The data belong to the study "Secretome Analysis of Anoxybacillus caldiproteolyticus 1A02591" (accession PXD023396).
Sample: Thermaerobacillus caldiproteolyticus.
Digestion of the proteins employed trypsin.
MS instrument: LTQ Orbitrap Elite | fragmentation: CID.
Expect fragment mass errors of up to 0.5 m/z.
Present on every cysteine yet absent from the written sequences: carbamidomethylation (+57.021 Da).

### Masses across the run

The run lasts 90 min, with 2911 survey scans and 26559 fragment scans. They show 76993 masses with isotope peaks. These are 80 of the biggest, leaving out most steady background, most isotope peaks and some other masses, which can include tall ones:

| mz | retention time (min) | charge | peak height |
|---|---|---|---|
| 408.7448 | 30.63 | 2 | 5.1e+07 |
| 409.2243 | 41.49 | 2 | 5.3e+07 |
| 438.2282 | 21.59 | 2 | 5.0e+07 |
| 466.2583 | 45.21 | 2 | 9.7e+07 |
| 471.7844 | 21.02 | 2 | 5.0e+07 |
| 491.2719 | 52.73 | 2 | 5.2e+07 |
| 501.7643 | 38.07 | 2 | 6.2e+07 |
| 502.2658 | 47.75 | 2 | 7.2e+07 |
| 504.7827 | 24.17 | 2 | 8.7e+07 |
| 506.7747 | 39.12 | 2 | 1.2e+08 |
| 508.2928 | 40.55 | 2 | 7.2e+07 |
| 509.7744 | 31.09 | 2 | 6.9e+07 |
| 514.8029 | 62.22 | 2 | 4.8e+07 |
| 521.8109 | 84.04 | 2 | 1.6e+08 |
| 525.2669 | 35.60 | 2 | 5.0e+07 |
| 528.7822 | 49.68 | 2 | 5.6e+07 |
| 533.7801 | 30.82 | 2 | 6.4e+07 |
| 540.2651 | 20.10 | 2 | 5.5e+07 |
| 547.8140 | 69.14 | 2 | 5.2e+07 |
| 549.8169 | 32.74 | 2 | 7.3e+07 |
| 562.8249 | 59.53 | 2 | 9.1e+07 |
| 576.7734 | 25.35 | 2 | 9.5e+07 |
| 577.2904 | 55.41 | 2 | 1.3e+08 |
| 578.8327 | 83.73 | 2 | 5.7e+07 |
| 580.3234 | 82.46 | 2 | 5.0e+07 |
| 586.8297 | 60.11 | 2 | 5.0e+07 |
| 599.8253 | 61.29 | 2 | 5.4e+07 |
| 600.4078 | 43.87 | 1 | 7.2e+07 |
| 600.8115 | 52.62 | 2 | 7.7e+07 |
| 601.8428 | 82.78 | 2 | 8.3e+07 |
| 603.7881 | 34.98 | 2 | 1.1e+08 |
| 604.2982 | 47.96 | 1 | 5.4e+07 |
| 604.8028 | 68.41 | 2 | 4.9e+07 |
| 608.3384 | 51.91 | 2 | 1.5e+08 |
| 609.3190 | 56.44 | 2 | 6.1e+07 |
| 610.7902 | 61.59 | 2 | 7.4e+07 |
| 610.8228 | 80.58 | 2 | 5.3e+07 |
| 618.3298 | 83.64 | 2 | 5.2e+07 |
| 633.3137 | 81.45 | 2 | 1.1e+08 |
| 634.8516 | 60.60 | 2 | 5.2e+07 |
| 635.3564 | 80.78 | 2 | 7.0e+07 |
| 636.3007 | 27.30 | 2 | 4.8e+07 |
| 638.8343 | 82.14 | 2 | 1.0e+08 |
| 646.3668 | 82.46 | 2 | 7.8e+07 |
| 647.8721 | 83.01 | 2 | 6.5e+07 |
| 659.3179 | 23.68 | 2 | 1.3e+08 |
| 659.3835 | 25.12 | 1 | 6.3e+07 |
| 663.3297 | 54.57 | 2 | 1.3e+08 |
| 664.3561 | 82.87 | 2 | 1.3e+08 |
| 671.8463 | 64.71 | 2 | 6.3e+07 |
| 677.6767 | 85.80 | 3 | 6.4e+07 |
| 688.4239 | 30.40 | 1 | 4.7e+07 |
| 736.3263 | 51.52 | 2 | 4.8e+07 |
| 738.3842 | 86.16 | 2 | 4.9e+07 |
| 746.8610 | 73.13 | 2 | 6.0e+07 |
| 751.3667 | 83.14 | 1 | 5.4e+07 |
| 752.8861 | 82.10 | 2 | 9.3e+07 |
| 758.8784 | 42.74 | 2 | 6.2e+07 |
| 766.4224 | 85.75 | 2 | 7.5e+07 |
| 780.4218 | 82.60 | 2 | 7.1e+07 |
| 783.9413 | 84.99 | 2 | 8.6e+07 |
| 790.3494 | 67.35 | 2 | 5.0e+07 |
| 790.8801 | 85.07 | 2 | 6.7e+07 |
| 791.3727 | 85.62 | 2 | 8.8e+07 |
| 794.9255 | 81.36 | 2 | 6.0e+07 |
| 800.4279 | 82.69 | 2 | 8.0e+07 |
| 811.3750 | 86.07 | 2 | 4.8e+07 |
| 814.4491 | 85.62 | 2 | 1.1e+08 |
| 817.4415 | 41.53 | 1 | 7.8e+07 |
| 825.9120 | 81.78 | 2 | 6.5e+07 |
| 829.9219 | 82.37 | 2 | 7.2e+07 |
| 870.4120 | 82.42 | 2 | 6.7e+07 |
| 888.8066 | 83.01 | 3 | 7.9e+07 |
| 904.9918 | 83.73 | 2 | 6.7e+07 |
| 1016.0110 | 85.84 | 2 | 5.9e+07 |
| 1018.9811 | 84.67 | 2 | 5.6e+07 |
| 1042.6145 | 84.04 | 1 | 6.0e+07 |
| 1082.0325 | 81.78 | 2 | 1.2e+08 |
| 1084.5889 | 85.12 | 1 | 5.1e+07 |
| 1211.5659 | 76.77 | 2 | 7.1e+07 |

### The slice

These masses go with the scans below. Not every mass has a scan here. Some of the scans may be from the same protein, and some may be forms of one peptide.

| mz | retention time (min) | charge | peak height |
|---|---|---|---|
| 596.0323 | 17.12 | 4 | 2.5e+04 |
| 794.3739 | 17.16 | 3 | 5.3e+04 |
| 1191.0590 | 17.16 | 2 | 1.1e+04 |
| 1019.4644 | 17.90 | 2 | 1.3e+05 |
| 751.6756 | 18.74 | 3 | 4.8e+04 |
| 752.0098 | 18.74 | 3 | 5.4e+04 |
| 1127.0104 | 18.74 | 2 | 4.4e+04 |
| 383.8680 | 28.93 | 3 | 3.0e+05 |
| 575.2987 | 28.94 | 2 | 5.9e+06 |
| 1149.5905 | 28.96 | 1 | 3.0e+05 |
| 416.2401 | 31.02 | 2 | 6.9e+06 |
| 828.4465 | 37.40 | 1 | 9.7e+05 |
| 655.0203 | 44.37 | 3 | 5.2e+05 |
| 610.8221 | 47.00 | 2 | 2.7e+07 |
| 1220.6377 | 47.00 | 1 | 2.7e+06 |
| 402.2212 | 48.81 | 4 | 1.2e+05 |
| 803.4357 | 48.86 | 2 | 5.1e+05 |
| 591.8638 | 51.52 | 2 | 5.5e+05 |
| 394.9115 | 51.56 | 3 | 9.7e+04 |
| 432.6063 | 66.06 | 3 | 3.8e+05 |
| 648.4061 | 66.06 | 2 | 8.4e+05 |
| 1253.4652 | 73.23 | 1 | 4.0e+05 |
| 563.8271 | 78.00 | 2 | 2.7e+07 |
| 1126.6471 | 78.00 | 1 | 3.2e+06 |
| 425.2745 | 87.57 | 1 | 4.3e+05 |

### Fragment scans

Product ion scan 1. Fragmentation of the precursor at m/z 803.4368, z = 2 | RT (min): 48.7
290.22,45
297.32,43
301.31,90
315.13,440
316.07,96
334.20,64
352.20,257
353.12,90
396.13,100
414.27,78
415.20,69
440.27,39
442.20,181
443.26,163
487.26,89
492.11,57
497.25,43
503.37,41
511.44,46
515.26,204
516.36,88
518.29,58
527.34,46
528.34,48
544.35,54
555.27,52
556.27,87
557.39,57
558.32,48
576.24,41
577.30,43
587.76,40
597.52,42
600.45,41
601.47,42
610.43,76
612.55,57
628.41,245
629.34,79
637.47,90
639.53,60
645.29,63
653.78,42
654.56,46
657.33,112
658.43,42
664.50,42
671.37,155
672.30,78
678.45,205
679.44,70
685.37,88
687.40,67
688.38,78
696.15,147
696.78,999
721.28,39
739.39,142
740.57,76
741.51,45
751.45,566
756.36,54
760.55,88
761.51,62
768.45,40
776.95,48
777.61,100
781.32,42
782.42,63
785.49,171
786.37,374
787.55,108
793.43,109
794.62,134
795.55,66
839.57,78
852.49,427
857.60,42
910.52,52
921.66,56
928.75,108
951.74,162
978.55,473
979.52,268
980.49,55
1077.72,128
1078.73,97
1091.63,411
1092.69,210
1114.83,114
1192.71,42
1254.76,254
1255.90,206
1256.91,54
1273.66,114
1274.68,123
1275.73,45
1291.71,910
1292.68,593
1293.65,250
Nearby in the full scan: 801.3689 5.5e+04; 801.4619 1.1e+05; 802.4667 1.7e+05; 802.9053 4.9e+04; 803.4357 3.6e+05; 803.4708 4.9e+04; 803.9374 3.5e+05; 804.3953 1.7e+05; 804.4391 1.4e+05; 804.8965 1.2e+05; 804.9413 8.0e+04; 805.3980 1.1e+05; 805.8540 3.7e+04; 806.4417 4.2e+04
Peak annotations:
315.13  y3 +PAK
414.27  y4 +V
678.45  y6 +YT
793.43  y7 +D
921.66  y8 +K
978.55  y9 +G
1091.63  y10 +L
1254.76  y11 +Y
696.78  y12++ +H
352.20  b3 +TIH
628.41  b5 +YL
685.37  b6 +G
1192.71  b10
1291.71  b11 +V
334.20  b3-H2O
610.43  b5-H2O
910.52  b8-H2O
1273.66  b11-H2O
1274.68  b11-NH3
487.26  a4
600.45  a5
657.33  a6
785.49  a7
515.26  b4 or y5
794.62  precursor-H2O++
353.12  b3 13C
629.34  b5 13C
679.44  y6 13C
979.52  y9 13C
1092.69  y10 13C
1255.90  y11 13C
1275.73  b11-NH3 13C
1292.68  b11 13C
Best candidate: TIHYLGKDYTVPAK [confident]
From: Iron complex transport system substrate-binding protein (HNR31_001418, A0A7V9Z5X2, Thermaerobacillus caldiproteolyticus)

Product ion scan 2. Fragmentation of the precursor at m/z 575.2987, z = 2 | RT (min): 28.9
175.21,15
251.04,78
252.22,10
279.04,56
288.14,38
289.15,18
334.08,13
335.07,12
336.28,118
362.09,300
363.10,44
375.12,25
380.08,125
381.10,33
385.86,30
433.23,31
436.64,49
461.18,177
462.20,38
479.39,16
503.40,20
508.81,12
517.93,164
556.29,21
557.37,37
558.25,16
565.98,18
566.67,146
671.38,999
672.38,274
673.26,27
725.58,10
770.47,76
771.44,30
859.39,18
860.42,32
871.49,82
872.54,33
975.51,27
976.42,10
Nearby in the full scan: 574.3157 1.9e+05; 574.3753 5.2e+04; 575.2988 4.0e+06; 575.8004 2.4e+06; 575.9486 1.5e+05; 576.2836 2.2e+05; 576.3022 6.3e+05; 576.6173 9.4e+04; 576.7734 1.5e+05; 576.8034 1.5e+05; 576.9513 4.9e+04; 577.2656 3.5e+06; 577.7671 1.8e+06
Peak annotations:
175.21  y1 +R
375.12  y3 +AE
503.40  y4 +K
671.38  y6 +PA
336.28  y6++
770.47  y7 +V
385.86  y7++
871.49  y8 +T
517.93  y9++ +Y
279.04  b2 +DY
380.08  b3 +T
975.51  b9
556.29  y5-H2O
557.37  y5-NH3
362.09  b3-H2O
461.18  b4-H2O
251.04  a2
381.10  b3 13C
672.38  y6 13C
771.44  y7 13C
872.54  y8 13C
976.42  b9 13C
Best candidate: DYTVPAKAER [confident]
From: Iron complex transport system substrate-binding protein (HNR31_001418, A0A7V9Z5X2, Thermaerobacillus caldiproteolyticus)

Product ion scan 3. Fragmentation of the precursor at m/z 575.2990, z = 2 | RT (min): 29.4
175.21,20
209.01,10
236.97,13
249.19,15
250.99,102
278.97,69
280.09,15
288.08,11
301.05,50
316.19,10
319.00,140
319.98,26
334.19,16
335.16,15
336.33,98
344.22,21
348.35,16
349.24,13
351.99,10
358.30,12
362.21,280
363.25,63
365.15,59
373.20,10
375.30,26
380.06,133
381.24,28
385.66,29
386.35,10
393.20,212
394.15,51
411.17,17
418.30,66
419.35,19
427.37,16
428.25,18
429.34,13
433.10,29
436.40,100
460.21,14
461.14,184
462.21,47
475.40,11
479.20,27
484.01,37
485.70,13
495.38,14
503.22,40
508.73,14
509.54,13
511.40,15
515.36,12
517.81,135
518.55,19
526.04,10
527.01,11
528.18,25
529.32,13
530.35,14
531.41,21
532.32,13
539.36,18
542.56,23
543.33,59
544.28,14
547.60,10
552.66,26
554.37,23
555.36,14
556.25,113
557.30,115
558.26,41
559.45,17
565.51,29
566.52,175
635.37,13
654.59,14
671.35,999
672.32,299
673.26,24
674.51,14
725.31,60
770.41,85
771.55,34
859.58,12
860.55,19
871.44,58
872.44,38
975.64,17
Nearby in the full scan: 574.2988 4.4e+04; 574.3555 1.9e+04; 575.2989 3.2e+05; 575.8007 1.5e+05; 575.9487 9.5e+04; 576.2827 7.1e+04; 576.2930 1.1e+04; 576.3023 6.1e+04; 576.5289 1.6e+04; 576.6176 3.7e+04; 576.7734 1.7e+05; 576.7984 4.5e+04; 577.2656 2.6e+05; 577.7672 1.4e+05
The same precursor as scan 2. Shared peaks include scan 2's b3, y4, y6, y6++, y7, y7++, y8 and y9++.
Peak annotations:
503.22  y4
671.35  y6 +PA
336.33  y6++
770.41  y7 +V
385.66  y7++
871.44  y8 +T
436.40  y8++
517.81  y9++ +Y
278.97  b2 +DY
380.06  b3 +T
479.20  b4 +V
556.25  y5-H2O
557.30  y5-NH3
362.21  b3-H2O
461.14  b4-H2O
250.99  a2
566.52  precursor-H2O++
363.25  b3-H2O 13C
381.24  b3 13C
462.21  b4-H2O 13C
672.32  y6 13C
771.55  y7 13C
872.44  y8 13C
Best candidate: DYTVPAKAER [confident]
From: Iron complex transport system substrate-binding protein (HNR31_001418, A0A7V9Z5X2, Thermaerobacillus caldiproteolyticus)

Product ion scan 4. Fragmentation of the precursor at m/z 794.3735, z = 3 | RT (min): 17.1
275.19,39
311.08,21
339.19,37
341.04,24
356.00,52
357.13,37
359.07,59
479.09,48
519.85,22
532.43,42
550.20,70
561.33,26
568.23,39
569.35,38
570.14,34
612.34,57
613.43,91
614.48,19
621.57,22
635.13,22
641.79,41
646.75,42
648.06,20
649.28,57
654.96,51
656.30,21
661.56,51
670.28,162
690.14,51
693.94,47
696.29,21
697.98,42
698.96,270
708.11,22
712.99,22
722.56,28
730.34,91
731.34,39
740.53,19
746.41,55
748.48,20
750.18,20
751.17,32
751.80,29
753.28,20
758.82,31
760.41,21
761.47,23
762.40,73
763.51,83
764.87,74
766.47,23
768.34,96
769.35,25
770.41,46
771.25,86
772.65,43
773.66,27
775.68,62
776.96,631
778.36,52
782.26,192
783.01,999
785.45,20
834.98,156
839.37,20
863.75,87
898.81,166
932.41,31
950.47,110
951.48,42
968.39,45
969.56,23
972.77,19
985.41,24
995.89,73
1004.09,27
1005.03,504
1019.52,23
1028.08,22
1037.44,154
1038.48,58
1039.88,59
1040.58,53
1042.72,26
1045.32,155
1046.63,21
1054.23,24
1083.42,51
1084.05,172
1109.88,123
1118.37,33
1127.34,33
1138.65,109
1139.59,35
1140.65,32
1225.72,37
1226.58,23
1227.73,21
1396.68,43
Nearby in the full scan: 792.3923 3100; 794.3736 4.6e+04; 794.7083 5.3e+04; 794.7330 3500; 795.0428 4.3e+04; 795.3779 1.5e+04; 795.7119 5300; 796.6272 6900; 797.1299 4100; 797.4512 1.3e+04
Peak annotations:
532.43  y4
762.40  y6 +TE
950.47  y8 +ST
1037.44  y9 +S
1138.65  y10 +T
1396.68  y13 +GNS
698.96  y13++
763.51  y14++ +E
898.81  y17++ +KAA
785.45  b8
985.41  b10 +AE
1019.52  y9-H2O
568.23  b6-H2O
696.29  b7-H2O
768.34  b8-NH3
613.43  y11++ or b13-H2O++
670.28  y12++ or y19+++
1045.32  b21-H2O++ or b21-NH3++
769.35  b8-NH3 13C
951.48  y8 13C
1038.48  y9 13C
1139.59  y10 13C
Best candidate: QSSAPDKAAEGNSTSSTTEQEKK [confident]
From: Iron complex transport system substrate-binding protein (HNR31_001418, A0A7V9Z5X2, Thermaerobacillus caldiproteolyticus)

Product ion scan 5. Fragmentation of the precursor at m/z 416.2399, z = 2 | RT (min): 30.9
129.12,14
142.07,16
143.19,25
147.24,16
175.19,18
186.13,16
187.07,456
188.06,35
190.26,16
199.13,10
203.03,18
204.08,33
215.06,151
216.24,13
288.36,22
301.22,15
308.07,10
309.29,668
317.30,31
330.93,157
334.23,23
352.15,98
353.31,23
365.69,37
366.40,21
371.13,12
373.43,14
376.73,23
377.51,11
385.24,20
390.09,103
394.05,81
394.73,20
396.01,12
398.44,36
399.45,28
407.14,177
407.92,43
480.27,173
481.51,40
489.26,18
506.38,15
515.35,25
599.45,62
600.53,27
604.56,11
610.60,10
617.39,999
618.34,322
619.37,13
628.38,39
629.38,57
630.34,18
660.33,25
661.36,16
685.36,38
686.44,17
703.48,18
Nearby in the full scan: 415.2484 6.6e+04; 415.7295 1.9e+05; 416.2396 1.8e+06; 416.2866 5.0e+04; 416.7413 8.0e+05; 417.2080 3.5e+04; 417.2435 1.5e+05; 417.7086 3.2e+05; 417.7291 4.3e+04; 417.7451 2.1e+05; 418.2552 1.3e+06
Against scan 1, this peptide measures about 774.39 Da lighter. Recurring here: scan 1's b3, b5 and b6. Shifted by that mass, divided by the ion's charge: that scan's y9 to 204.08 (y2 here), y10 to 317.30 (y3 here), y11 to 480.27 (y4 here), y12++ to 309.29 (y5++ here).
Peak annotations:
204.08  y2 +GK
317.30  y3 +L
480.27  y4 +Y
617.39  y5 +H
309.29  y5++
365.69  y6++ +I
215.06  b2 +TI
352.15  b3 +H
515.35  b4 +Y
628.38  b5 +L
685.36  b6 +G
334.23  b3-H2O
187.07  a2
407.14  precursor-H2O++
353.31  b3 13C
618.34  y5 13C
686.44  b6 13C
Best candidate: TIHYLGK [confident]
From: Iron complex transport system substrate-binding protein (HNR31_001418, A0A7V9Z5X2, Thermaerobacillus caldiproteolyticus)

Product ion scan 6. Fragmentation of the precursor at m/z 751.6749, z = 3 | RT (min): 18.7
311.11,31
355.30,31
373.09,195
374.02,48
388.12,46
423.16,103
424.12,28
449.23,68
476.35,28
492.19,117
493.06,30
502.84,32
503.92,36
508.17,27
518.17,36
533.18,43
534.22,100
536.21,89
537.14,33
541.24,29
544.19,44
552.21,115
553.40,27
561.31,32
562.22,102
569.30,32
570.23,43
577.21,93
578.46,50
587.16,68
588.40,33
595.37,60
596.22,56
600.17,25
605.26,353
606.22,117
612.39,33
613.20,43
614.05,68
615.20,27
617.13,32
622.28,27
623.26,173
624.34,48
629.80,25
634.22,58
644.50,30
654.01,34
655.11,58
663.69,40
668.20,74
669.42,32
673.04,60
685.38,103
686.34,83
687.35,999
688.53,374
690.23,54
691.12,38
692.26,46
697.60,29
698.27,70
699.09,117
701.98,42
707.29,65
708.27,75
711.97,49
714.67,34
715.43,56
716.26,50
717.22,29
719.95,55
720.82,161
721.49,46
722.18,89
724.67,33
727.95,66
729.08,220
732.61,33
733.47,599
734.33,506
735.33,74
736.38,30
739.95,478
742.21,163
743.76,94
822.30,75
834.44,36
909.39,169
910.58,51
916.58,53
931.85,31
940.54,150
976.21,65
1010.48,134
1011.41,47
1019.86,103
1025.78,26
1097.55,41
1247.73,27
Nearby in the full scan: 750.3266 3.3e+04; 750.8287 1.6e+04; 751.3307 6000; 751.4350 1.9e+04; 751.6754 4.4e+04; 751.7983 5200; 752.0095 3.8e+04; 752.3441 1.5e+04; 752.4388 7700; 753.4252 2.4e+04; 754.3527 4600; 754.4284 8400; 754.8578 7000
Relative to scan 4, this peptide measures about 128.10 Da lighter. Shifted by that mass, divided by the ion's charge: that scan's y6 to 634.22 (y5 here), y8 to 822.30 (y7 here), y9 to 909.39 (y8 here), y10 to 1010.48 (y9 here), y14++ to 699.09 (y13++ here).
Peak annotations:
533.18  y4
634.22  y5 +T
822.30  y7 +ST
909.39  y8 +S
1010.48  y9 +T
1097.55  y10 +S
699.09  y13++ +EGN
940.54  y18++
1019.86  y20++ +SA
910.58  y8 13C
1011.41  y9 13C
Best candidate: QSSAPDKAAEGNSTSSTTEQEK [confident]
From: Iron complex transport system substrate-binding protein (HNR31_001418, A0A7V9Z5X2, Thermaerobacillus caldiproteolyticus)

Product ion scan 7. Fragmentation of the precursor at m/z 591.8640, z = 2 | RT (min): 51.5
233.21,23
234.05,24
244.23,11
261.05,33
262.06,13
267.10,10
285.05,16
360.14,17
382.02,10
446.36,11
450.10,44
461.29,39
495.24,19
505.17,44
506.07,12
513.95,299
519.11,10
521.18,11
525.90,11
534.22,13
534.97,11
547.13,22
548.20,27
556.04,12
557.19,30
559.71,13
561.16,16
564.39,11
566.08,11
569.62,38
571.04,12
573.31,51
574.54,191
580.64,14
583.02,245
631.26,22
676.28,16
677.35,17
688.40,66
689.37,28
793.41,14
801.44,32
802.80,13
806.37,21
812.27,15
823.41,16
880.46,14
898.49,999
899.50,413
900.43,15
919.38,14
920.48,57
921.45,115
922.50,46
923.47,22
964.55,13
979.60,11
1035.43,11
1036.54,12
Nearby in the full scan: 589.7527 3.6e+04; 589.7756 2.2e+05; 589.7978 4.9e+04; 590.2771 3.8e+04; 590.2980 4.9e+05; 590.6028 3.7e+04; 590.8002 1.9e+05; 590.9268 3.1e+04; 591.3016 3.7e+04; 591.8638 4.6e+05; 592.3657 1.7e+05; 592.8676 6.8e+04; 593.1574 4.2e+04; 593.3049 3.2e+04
Peak annotations:
261.05  y3 +GGK
461.29  y5 +TV
574.54  y6 +I
631.26  y7 +G
688.40  y8 +G
801.44  y9 +L
898.49  y10 +P
513.95  y11++ +K
922.50  b10
557.19  y6-NH3
806.37  b9-NH3
583.02  precursor-H2O++
689.37  y8 13C
899.50  y10 13C
923.47  b10 13C
Best candidate: GVKPLGGITVGGK [confident]
From: Iron complex transport system substrate-binding protein (HNR31_001418, A0A7V9Z5X2, Thermaerobacillus caldiproteolyticus)

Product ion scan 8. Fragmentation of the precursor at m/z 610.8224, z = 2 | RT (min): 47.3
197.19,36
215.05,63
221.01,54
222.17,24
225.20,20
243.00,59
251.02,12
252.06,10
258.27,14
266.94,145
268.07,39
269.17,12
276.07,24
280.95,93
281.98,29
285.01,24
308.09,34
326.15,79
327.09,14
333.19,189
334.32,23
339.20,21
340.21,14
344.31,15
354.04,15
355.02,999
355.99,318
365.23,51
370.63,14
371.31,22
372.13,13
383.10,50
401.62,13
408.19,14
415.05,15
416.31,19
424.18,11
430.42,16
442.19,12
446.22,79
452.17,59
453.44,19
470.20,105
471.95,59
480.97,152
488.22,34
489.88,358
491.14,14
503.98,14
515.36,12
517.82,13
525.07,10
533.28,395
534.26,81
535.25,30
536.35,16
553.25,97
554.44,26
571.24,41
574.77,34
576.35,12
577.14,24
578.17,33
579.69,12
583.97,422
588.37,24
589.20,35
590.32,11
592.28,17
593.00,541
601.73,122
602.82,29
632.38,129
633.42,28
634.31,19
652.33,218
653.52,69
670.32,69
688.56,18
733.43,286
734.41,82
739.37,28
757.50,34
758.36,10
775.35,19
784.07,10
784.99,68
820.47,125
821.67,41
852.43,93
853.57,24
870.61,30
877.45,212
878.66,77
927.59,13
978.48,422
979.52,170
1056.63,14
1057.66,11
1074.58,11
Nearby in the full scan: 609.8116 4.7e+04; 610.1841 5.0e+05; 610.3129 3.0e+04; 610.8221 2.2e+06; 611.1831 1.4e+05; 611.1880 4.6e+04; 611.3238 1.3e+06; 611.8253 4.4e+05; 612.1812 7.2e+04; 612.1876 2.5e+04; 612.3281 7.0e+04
Peak annotations:
276.07  y2 +EK
333.19  y3 +G
446.22  y4 +I
533.28  y5 +S
632.38  y6 +V
733.43  y7 +T
820.47  y8 +S
877.45  y9 +G
978.48  y10 +T
489.88  y10++
243.00  b2 +EI
488.22  b5 +TGS
589.20  b6 +T
480.97  y10-H2O++
225.20  b2-H2O
326.15  b3-H2O
383.10  b4-H2O
470.20  b5-H2O
571.24  b6-H2O
670.32  b7-H2O
757.50  b8-H2O
215.05  a2
601.73  precursor-H2O++
534.26  y5 13C
590.32  b6 13C
633.42  y6 13C
734.41  y7 13C
758.36  b8-H2O 13C
821.67  y8 13C
979.52  y10 13C
Best candidate: EITGSTVSIGEK [confident]
From: Iron complex transport system substrate-binding protein (HNR31_001418, A0A7V9Z5X2, Thermaerobacillus caldiproteolyticus)

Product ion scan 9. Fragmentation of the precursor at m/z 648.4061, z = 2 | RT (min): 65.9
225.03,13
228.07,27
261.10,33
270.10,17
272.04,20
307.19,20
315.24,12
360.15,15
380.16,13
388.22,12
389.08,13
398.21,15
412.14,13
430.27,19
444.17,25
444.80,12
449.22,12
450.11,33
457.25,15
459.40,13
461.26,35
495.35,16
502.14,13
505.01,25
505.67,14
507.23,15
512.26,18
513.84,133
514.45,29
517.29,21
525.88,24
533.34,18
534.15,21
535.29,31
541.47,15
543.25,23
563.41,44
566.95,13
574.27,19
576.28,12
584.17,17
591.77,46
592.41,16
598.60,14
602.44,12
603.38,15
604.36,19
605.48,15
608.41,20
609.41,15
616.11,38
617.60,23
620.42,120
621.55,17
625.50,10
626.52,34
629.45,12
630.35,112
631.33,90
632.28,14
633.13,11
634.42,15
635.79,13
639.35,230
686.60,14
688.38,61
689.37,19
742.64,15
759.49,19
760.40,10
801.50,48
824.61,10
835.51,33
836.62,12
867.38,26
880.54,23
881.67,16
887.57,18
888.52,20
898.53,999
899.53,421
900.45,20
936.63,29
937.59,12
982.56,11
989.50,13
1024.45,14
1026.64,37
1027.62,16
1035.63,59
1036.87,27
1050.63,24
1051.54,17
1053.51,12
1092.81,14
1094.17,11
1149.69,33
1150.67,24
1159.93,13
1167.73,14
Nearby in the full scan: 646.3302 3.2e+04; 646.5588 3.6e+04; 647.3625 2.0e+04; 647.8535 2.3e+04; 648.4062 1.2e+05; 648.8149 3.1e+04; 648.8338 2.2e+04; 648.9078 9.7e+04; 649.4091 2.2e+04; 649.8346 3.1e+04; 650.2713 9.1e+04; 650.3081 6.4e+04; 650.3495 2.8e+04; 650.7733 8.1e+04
Against scan 7, this peptide measures about 113.08 Da heavier. Shared peaks include scan 7's y3, y5, y7, y8, y9, y10 and y11++. Moved by the same mass: scan 7's b10 to 1035.63 (b11 here).
Peak annotations:
261.10  y3 +GGK
461.26  y5 +TV
631.33  y7 +GI
688.38  y8 +G
801.50  y9 +L
898.53  y10 +P
1026.64  y11 +K
513.84  y11++
563.41  y12++ +V
591.77  y13++ +G
608.41  b6
835.51  b9 +GGI
936.63  b10 +T
1035.63  b11 +V
1149.69  b13 +GG
444.17  y5-NH3
880.54  y10-H2O
639.35  precursor-H2O++
632.28  y7 13C
689.37  y8 13C
836.62  b9 13C
881.67  y10-H2O 13C
899.53  y10 13C
937.59  b10 13C
1027.62  y11 13C
1150.67  b13 13C
Best candidate: LGVKPLGGITVGGK [confident]
From: Iron complex transport system substrate-binding protein (HNR31_001418, A0A7V9Z5X2, Thermaerobacillus caldiproteolyticus)

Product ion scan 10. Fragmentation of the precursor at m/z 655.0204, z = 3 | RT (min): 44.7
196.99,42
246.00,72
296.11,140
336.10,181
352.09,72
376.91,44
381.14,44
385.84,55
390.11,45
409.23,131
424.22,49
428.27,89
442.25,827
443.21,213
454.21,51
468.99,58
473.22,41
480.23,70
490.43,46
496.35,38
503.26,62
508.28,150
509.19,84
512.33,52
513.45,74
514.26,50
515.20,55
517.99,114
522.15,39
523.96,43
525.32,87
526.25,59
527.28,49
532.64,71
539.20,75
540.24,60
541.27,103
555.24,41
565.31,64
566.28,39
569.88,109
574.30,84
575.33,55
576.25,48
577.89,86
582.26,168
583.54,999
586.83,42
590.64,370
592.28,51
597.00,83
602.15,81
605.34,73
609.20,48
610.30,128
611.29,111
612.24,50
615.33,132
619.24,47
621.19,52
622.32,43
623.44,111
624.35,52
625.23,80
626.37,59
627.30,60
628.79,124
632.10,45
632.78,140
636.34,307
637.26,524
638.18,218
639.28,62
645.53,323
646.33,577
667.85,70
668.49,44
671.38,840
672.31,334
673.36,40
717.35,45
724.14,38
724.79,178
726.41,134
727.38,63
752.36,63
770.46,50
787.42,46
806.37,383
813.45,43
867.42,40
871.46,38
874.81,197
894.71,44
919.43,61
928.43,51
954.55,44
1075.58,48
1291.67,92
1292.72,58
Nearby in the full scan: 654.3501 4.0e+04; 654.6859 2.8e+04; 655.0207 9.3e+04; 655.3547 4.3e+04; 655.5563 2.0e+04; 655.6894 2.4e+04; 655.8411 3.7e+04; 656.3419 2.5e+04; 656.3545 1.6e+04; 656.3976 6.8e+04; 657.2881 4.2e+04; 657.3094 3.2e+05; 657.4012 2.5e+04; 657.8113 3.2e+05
Peak annotations:
503.26  y4
574.30  y5 +A
671.38  y6 +P
336.10  y6++
770.46  y7 +V
871.46  y8 +T
517.99  y9++ +Y
667.85  y12++ +GKD
724.79  y13++ +L
806.37  y14++ +Y
874.81  y15++ +H
583.54  y15+++
352.09  b3 +TIH
515.20  b4 +Y
813.45  b7 +LGK
928.43  b8 +D
597.00  b10++ +YT
1291.67  b11 +V
646.33  b11++
894.71  b16++
610.30  b5-H2O
637.26  b11-H2O++
672.31  y6 13C
1292.72  b11 13C
Best candidate: TIHYLGKDYTVPAKAER via the M+1 peak [confident]
From: Iron complex transport system substrate-binding protein (HNR31_001418, A0A7V9Z5X2, Thermaerobacillus caldiproteolyticus)

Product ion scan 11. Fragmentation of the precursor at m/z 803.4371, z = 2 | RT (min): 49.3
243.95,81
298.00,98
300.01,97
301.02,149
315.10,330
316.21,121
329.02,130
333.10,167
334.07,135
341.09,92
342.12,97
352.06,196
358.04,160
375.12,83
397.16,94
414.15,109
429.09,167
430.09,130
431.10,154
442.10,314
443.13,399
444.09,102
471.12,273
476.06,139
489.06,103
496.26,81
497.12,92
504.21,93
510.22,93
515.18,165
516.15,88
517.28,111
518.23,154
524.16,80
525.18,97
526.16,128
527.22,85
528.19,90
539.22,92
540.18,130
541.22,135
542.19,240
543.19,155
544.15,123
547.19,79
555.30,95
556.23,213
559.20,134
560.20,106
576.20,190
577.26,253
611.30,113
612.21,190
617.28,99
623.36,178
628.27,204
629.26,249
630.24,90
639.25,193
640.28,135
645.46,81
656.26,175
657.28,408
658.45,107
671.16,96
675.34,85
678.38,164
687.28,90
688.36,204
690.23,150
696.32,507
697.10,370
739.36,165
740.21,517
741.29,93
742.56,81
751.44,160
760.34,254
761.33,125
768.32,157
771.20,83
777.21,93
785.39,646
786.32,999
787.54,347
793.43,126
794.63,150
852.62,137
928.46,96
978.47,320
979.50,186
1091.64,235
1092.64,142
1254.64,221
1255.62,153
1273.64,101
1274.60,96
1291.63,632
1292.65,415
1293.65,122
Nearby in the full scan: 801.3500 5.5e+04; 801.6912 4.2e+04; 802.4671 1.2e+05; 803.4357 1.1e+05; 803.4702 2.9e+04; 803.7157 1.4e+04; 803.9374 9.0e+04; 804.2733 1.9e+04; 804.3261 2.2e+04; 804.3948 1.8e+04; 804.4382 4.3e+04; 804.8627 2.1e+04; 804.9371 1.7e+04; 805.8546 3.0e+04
The same precursor as scan 1. Recurring here: scan 1's b11, y3, y4, y6, y7, y9, y11 and y12++.
Peak annotations:
315.10  y3 +PAK
414.15  y4 +V
678.38  y6 +YT
793.43  y7 +D
978.47  y9 +GK
1254.64  y11 +YL
696.32  y12++ +H
352.06  b3 +TIH
628.27  b5 +YL
928.46  b8 +GKD
1291.63  b11 +YTV
1273.64  b11-H2O
657.28  a6
397.16  y4-NH3 or y7++
515.18  b4 or y5
1091.64  y10 or b9
794.63  precursor-H2O++
979.50  y9 13C
1255.62  y11 13C
1292.65  b11 13C
Best candidate: TIHYLGKDYTVPAK [confident]
From: Iron complex transport system substrate-binding protein (HNR31_001418, A0A7V9Z5X2, Thermaerobacillus caldiproteolyticus)

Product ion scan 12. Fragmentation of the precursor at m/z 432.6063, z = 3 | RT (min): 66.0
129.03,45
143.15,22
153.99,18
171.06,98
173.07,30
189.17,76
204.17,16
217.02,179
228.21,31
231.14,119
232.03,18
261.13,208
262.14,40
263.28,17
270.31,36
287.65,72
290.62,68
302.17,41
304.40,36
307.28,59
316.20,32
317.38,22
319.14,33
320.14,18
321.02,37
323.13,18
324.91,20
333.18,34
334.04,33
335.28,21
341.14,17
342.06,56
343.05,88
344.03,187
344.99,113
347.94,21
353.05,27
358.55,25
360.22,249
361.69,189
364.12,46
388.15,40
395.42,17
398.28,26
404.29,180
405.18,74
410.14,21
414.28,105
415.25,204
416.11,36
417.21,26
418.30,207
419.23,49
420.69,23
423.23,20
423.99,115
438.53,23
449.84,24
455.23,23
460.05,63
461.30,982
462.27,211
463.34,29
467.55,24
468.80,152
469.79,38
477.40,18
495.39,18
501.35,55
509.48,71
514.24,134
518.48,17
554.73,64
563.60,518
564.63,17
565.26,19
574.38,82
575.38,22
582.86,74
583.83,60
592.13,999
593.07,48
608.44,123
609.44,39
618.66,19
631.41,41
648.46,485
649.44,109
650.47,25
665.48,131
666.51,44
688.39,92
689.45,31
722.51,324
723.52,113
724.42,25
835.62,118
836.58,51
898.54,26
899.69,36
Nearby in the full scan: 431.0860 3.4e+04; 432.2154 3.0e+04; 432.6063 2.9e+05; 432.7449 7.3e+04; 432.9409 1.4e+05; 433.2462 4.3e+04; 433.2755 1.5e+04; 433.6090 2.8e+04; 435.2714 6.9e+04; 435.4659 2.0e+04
Same neutral mass as scan 9, in a different charge state and at about the same time. Recurring here: scan 9's y3, y5, y7, y8, y10, y11++, y12++ and y13++.
Peak annotations:
204.17  y2 +GK
261.13  y3 +G
360.22  y4 +V
461.30  y5 +T
231.14  y5++
574.38  y6 +I
631.41  y7 +G
316.20  y7++
688.39  y8 +G
898.54  y10 +PL
449.84  y10++
514.24  y11++ +K
343.05  y11+++
563.60  y12++ +V
592.13  y13++ +G
171.06  b2 +LG
270.31  b3 +V
398.28  b4 +K
495.39  b5 +P
608.44  b6 +L
665.48  b7 +G
722.51  b8 +G
361.69  b8++
835.62  b9 +I
418.30  b9++
468.80  b10++ +T
143.15  a2
462.27  y5 13C
609.44  b6 13C
666.51  b7 13C
689.45  y8 13C
723.52  b8 13C
836.58  b9 13C
Best candidate: LGVKPLGGITVGGK [confident]
From: Iron complex transport system substrate-binding protein (HNR31_001418, A0A7V9Z5X2, Thermaerobacillus caldiproteolyticus)

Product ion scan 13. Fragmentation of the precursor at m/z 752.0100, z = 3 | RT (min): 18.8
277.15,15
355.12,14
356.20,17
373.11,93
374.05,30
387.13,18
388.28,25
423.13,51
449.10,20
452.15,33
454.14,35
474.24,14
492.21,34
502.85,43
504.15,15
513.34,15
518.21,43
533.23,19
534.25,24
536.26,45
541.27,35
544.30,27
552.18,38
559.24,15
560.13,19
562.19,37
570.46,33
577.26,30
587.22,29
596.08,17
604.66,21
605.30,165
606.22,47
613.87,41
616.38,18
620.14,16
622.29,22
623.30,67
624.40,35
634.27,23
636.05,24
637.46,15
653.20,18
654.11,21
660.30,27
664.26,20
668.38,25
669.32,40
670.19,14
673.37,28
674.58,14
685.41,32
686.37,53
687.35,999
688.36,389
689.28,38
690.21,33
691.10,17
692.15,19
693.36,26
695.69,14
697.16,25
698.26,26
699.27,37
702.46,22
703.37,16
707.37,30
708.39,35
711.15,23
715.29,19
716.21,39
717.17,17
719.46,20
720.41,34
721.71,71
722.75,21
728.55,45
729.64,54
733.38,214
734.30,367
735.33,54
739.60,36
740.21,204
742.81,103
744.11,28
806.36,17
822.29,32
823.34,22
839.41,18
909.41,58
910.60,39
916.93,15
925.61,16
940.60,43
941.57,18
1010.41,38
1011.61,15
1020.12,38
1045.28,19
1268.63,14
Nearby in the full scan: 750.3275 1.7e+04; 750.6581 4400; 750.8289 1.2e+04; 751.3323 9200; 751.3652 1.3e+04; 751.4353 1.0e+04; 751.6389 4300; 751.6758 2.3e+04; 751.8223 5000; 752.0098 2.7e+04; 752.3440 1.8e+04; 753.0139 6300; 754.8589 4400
Peak annotations:
634.27  y5
822.29  y7 +ST
909.41  y8 +S
699.27  y13++
940.60  y18++
622.29  b13++
910.60  y8 13C
Best candidate: QSSAPDKAAEGNSTSSTTEQEK via the M+1 peak [fairly confident]
From: Iron complex transport system substrate-binding protein (HNR31_001418, A0A7V9Z5X2, Thermaerobacillus caldiproteolyticus)

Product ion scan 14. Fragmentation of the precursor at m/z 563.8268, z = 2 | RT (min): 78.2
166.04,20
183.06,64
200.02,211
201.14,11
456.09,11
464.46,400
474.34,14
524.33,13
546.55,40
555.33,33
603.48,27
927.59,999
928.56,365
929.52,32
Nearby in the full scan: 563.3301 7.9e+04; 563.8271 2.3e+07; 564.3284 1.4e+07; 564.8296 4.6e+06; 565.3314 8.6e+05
Peak annotations:
474.34  y4
603.48  y5 +E
927.59  y8 +PNI
464.46  y8++
200.02  b2 +AQ
524.33  b5 +PNI
183.06  b2-NH3
928.56  y8 13C
Best candidate: AQPNIETILK [fairly confident]
From: Iron complex transport system substrate-binding protein (HNR31_001418, A0A7V9Z5X2, Thermaerobacillus caldiproteolyticus)

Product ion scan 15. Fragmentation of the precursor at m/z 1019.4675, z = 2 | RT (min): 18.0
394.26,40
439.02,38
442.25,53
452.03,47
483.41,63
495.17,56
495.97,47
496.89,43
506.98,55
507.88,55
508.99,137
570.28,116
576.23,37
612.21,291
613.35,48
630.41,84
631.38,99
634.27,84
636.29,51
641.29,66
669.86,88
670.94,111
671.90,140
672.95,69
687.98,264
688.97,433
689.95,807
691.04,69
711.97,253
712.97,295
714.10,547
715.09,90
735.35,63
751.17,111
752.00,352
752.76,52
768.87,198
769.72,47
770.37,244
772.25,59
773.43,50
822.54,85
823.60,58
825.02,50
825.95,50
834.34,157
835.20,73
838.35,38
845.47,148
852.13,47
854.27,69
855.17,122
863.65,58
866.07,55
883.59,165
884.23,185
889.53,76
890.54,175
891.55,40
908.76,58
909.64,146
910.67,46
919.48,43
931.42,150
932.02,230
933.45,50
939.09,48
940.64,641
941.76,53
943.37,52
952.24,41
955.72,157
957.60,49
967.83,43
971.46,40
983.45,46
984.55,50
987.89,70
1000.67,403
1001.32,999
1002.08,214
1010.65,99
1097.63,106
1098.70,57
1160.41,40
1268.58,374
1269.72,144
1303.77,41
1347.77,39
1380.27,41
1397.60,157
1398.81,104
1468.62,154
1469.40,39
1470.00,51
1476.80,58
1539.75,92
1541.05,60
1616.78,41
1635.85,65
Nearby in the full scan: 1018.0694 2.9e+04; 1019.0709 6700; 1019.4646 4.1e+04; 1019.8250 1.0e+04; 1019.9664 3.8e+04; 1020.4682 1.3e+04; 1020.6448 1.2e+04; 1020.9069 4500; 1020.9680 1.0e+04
Against scan 6, the neutral mass is about 215.08 Da lighter. Shared peaks include scan 6's y5, y7, y8, y10 and y18++.
Peak annotations:
634.27  y5
735.35  y6 +T
822.54  y7 +S
909.64  y8 +S
1097.63  y10 +ST
1268.58  y12 +GN
1397.60  y13 +E
1468.62  y14 +A
1539.75  y15 +A
834.34  y16++ +K
940.64  y18++ +PD
570.28  b6
641.29  b7 +A
770.37  b8 +E
1303.77  b14
931.42  y18-H2O++
1616.78  b17-H2O
823.60  y7 13C
910.67  y8 13C
1098.70  y10 13C
1269.72  y12 13C
Best candidate: SAPDKAAEGNSTSSTTEQEK [confident]
From: Iron complex transport system substrate-binding protein (HNR31_001418, A0A7V9Z5X2, Thermaerobacillus caldiproteolyticus)

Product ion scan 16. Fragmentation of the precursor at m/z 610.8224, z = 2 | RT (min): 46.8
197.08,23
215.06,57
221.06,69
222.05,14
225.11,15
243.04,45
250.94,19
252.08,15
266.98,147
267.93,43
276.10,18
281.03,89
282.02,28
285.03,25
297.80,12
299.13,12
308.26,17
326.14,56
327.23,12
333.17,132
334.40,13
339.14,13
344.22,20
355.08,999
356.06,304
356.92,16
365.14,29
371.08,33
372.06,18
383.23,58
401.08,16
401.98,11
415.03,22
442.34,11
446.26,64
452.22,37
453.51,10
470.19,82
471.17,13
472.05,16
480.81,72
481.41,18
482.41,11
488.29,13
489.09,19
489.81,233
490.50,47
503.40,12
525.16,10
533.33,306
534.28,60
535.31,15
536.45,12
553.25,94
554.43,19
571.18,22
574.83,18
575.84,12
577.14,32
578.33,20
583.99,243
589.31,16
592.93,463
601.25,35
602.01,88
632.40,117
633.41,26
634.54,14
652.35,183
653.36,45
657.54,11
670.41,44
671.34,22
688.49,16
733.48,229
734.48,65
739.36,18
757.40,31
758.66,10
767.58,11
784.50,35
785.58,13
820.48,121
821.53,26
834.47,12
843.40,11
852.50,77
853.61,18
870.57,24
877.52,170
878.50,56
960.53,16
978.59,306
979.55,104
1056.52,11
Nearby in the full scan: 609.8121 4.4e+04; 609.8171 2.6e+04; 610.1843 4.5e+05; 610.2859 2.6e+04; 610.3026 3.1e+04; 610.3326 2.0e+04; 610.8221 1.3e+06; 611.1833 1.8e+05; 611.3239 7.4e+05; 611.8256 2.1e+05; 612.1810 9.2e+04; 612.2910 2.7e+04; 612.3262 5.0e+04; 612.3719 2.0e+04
The same precursor as scan 8. Shared peaks include that scan's y4, y5, y6, y7, y8, y9, y10 and y10++.
Peak annotations:
333.17  y3 +GEK
446.26  y4 +I
533.33  y5 +S
632.40  y6 +V
733.48  y7 +T
820.48  y8 +S
877.52  y9 +G
978.59  y10 +T
489.81  y10++
243.04  b2 +EI
326.14  b3-H2O
383.23  b4-H2O
470.19  b5-H2O
670.41  b7-H2O
757.40  b8-H2O
870.57  b9-H2O
602.01  precursor-H2O++
471.17  b5-H2O 13C
534.28  y5 13C
633.41  y6 13C
671.34  b7-H2O 13C
734.48  y7 13C
821.53  y8 13C
878.50  y9 13C
979.55  y10 13C
Best candidate: EITGSTVSIGEK [confident]
From: Iron complex transport system substrate-binding protein (HNR31_001418, A0A7V9Z5X2, Thermaerobacillus caldiproteolyticus)

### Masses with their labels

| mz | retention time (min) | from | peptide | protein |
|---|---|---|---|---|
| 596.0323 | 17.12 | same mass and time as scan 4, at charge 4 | QSSAPDKAAEGNSTSSTTEQEKK | Iron complex transport system substrate-binding protein (A0A7V9Z5X2) |
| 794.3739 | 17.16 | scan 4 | QSSAPDKAAEGNSTSSTTEQEKK | Iron complex transport system substrate-binding protein (A0A7V9Z5X2) |
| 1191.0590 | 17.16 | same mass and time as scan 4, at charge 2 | QSSAPDKAAEGNSTSSTTEQEKK | Iron complex transport system substrate-binding protein (A0A7V9Z5X2) |
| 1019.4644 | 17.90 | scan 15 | SAPDKAAEGNSTSSTTEQEK | Iron complex transport system substrate-binding protein (A0A7V9Z5X2) |
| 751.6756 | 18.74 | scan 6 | QSSAPDKAAEGNSTSSTTEQEK | Iron complex transport system substrate-binding protein (A0A7V9Z5X2) |
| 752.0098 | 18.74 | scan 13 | QSSAPDKAAEGNSTSSTTEQEK via the M+1 peak | Iron complex transport system substrate-binding protein (A0A7V9Z5X2) |
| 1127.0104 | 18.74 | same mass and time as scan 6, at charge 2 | QSSAPDKAAEGNSTSSTTEQEK | Iron complex transport system substrate-binding protein (A0A7V9Z5X2) |
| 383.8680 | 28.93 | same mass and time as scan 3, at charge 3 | DYTVPAKAER | Iron complex transport system substrate-binding protein (A0A7V9Z5X2) |
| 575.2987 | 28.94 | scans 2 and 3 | DYTVPAKAER | Iron complex transport system substrate-binding protein (A0A7V9Z5X2) |
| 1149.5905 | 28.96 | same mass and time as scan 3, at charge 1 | DYTVPAKAER | Iron complex transport system substrate-binding protein (A0A7V9Z5X2) |
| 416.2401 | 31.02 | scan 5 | TIHYLGK | Iron complex transport system substrate-binding protein (A0A7V9Z5X2) |
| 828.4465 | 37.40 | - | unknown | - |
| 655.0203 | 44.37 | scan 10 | TIHYLGKDYTVPAKAER via the M+1 peak | Iron complex transport system substrate-binding protein (A0A7V9Z5X2) |
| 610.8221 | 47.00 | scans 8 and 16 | EITGSTVSIGEK | Iron complex transport system substrate-binding protein (A0A7V9Z5X2) |
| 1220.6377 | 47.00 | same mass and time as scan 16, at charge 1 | EITGSTVSIGEK | Iron complex transport system substrate-binding protein (A0A7V9Z5X2) |
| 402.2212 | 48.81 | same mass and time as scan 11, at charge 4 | TIHYLGKDYTVPAK | Iron complex transport system substrate-binding protein (A0A7V9Z5X2) |
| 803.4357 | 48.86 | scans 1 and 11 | TIHYLGKDYTVPAK | Iron complex transport system substrate-binding protein (A0A7V9Z5X2) |
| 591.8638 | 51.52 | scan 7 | GVKPLGGITVGGK | Iron complex transport system substrate-binding protein (A0A7V9Z5X2) |
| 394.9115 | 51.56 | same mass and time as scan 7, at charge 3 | GVKPLGGITVGGK | Iron complex transport system substrate-binding protein (A0A7V9Z5X2) |
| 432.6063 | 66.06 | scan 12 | LGVKPLGGITVGGK | Iron complex transport system substrate-binding protein (A0A7V9Z5X2) |
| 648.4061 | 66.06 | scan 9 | LGVKPLGGITVGGK | Iron complex transport system substrate-binding protein (A0A7V9Z5X2) |
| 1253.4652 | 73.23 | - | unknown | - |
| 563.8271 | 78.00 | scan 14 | AQPNIETILK | Iron complex transport system substrate-binding protein (A0A7V9Z5X2) |
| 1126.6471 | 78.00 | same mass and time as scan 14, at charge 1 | AQPNIETILK | Iron complex transport system substrate-binding protein (A0A7V9Z5X2) |
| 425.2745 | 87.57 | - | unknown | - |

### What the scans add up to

- Scans 1, 2, 3, 4, 5, 6, 7, 8, 9, 10, 11, 12, 13, 14, 15 and 16: 11 peptides of Iron complex transport system substrate-binding protein (HNR31_001418, A0A7V9Z5X2, Thermaerobacillus caldiproteolyticus). These scans cover residues 25-47, 55-71, 87-100 and 107-128 of its 332 residues.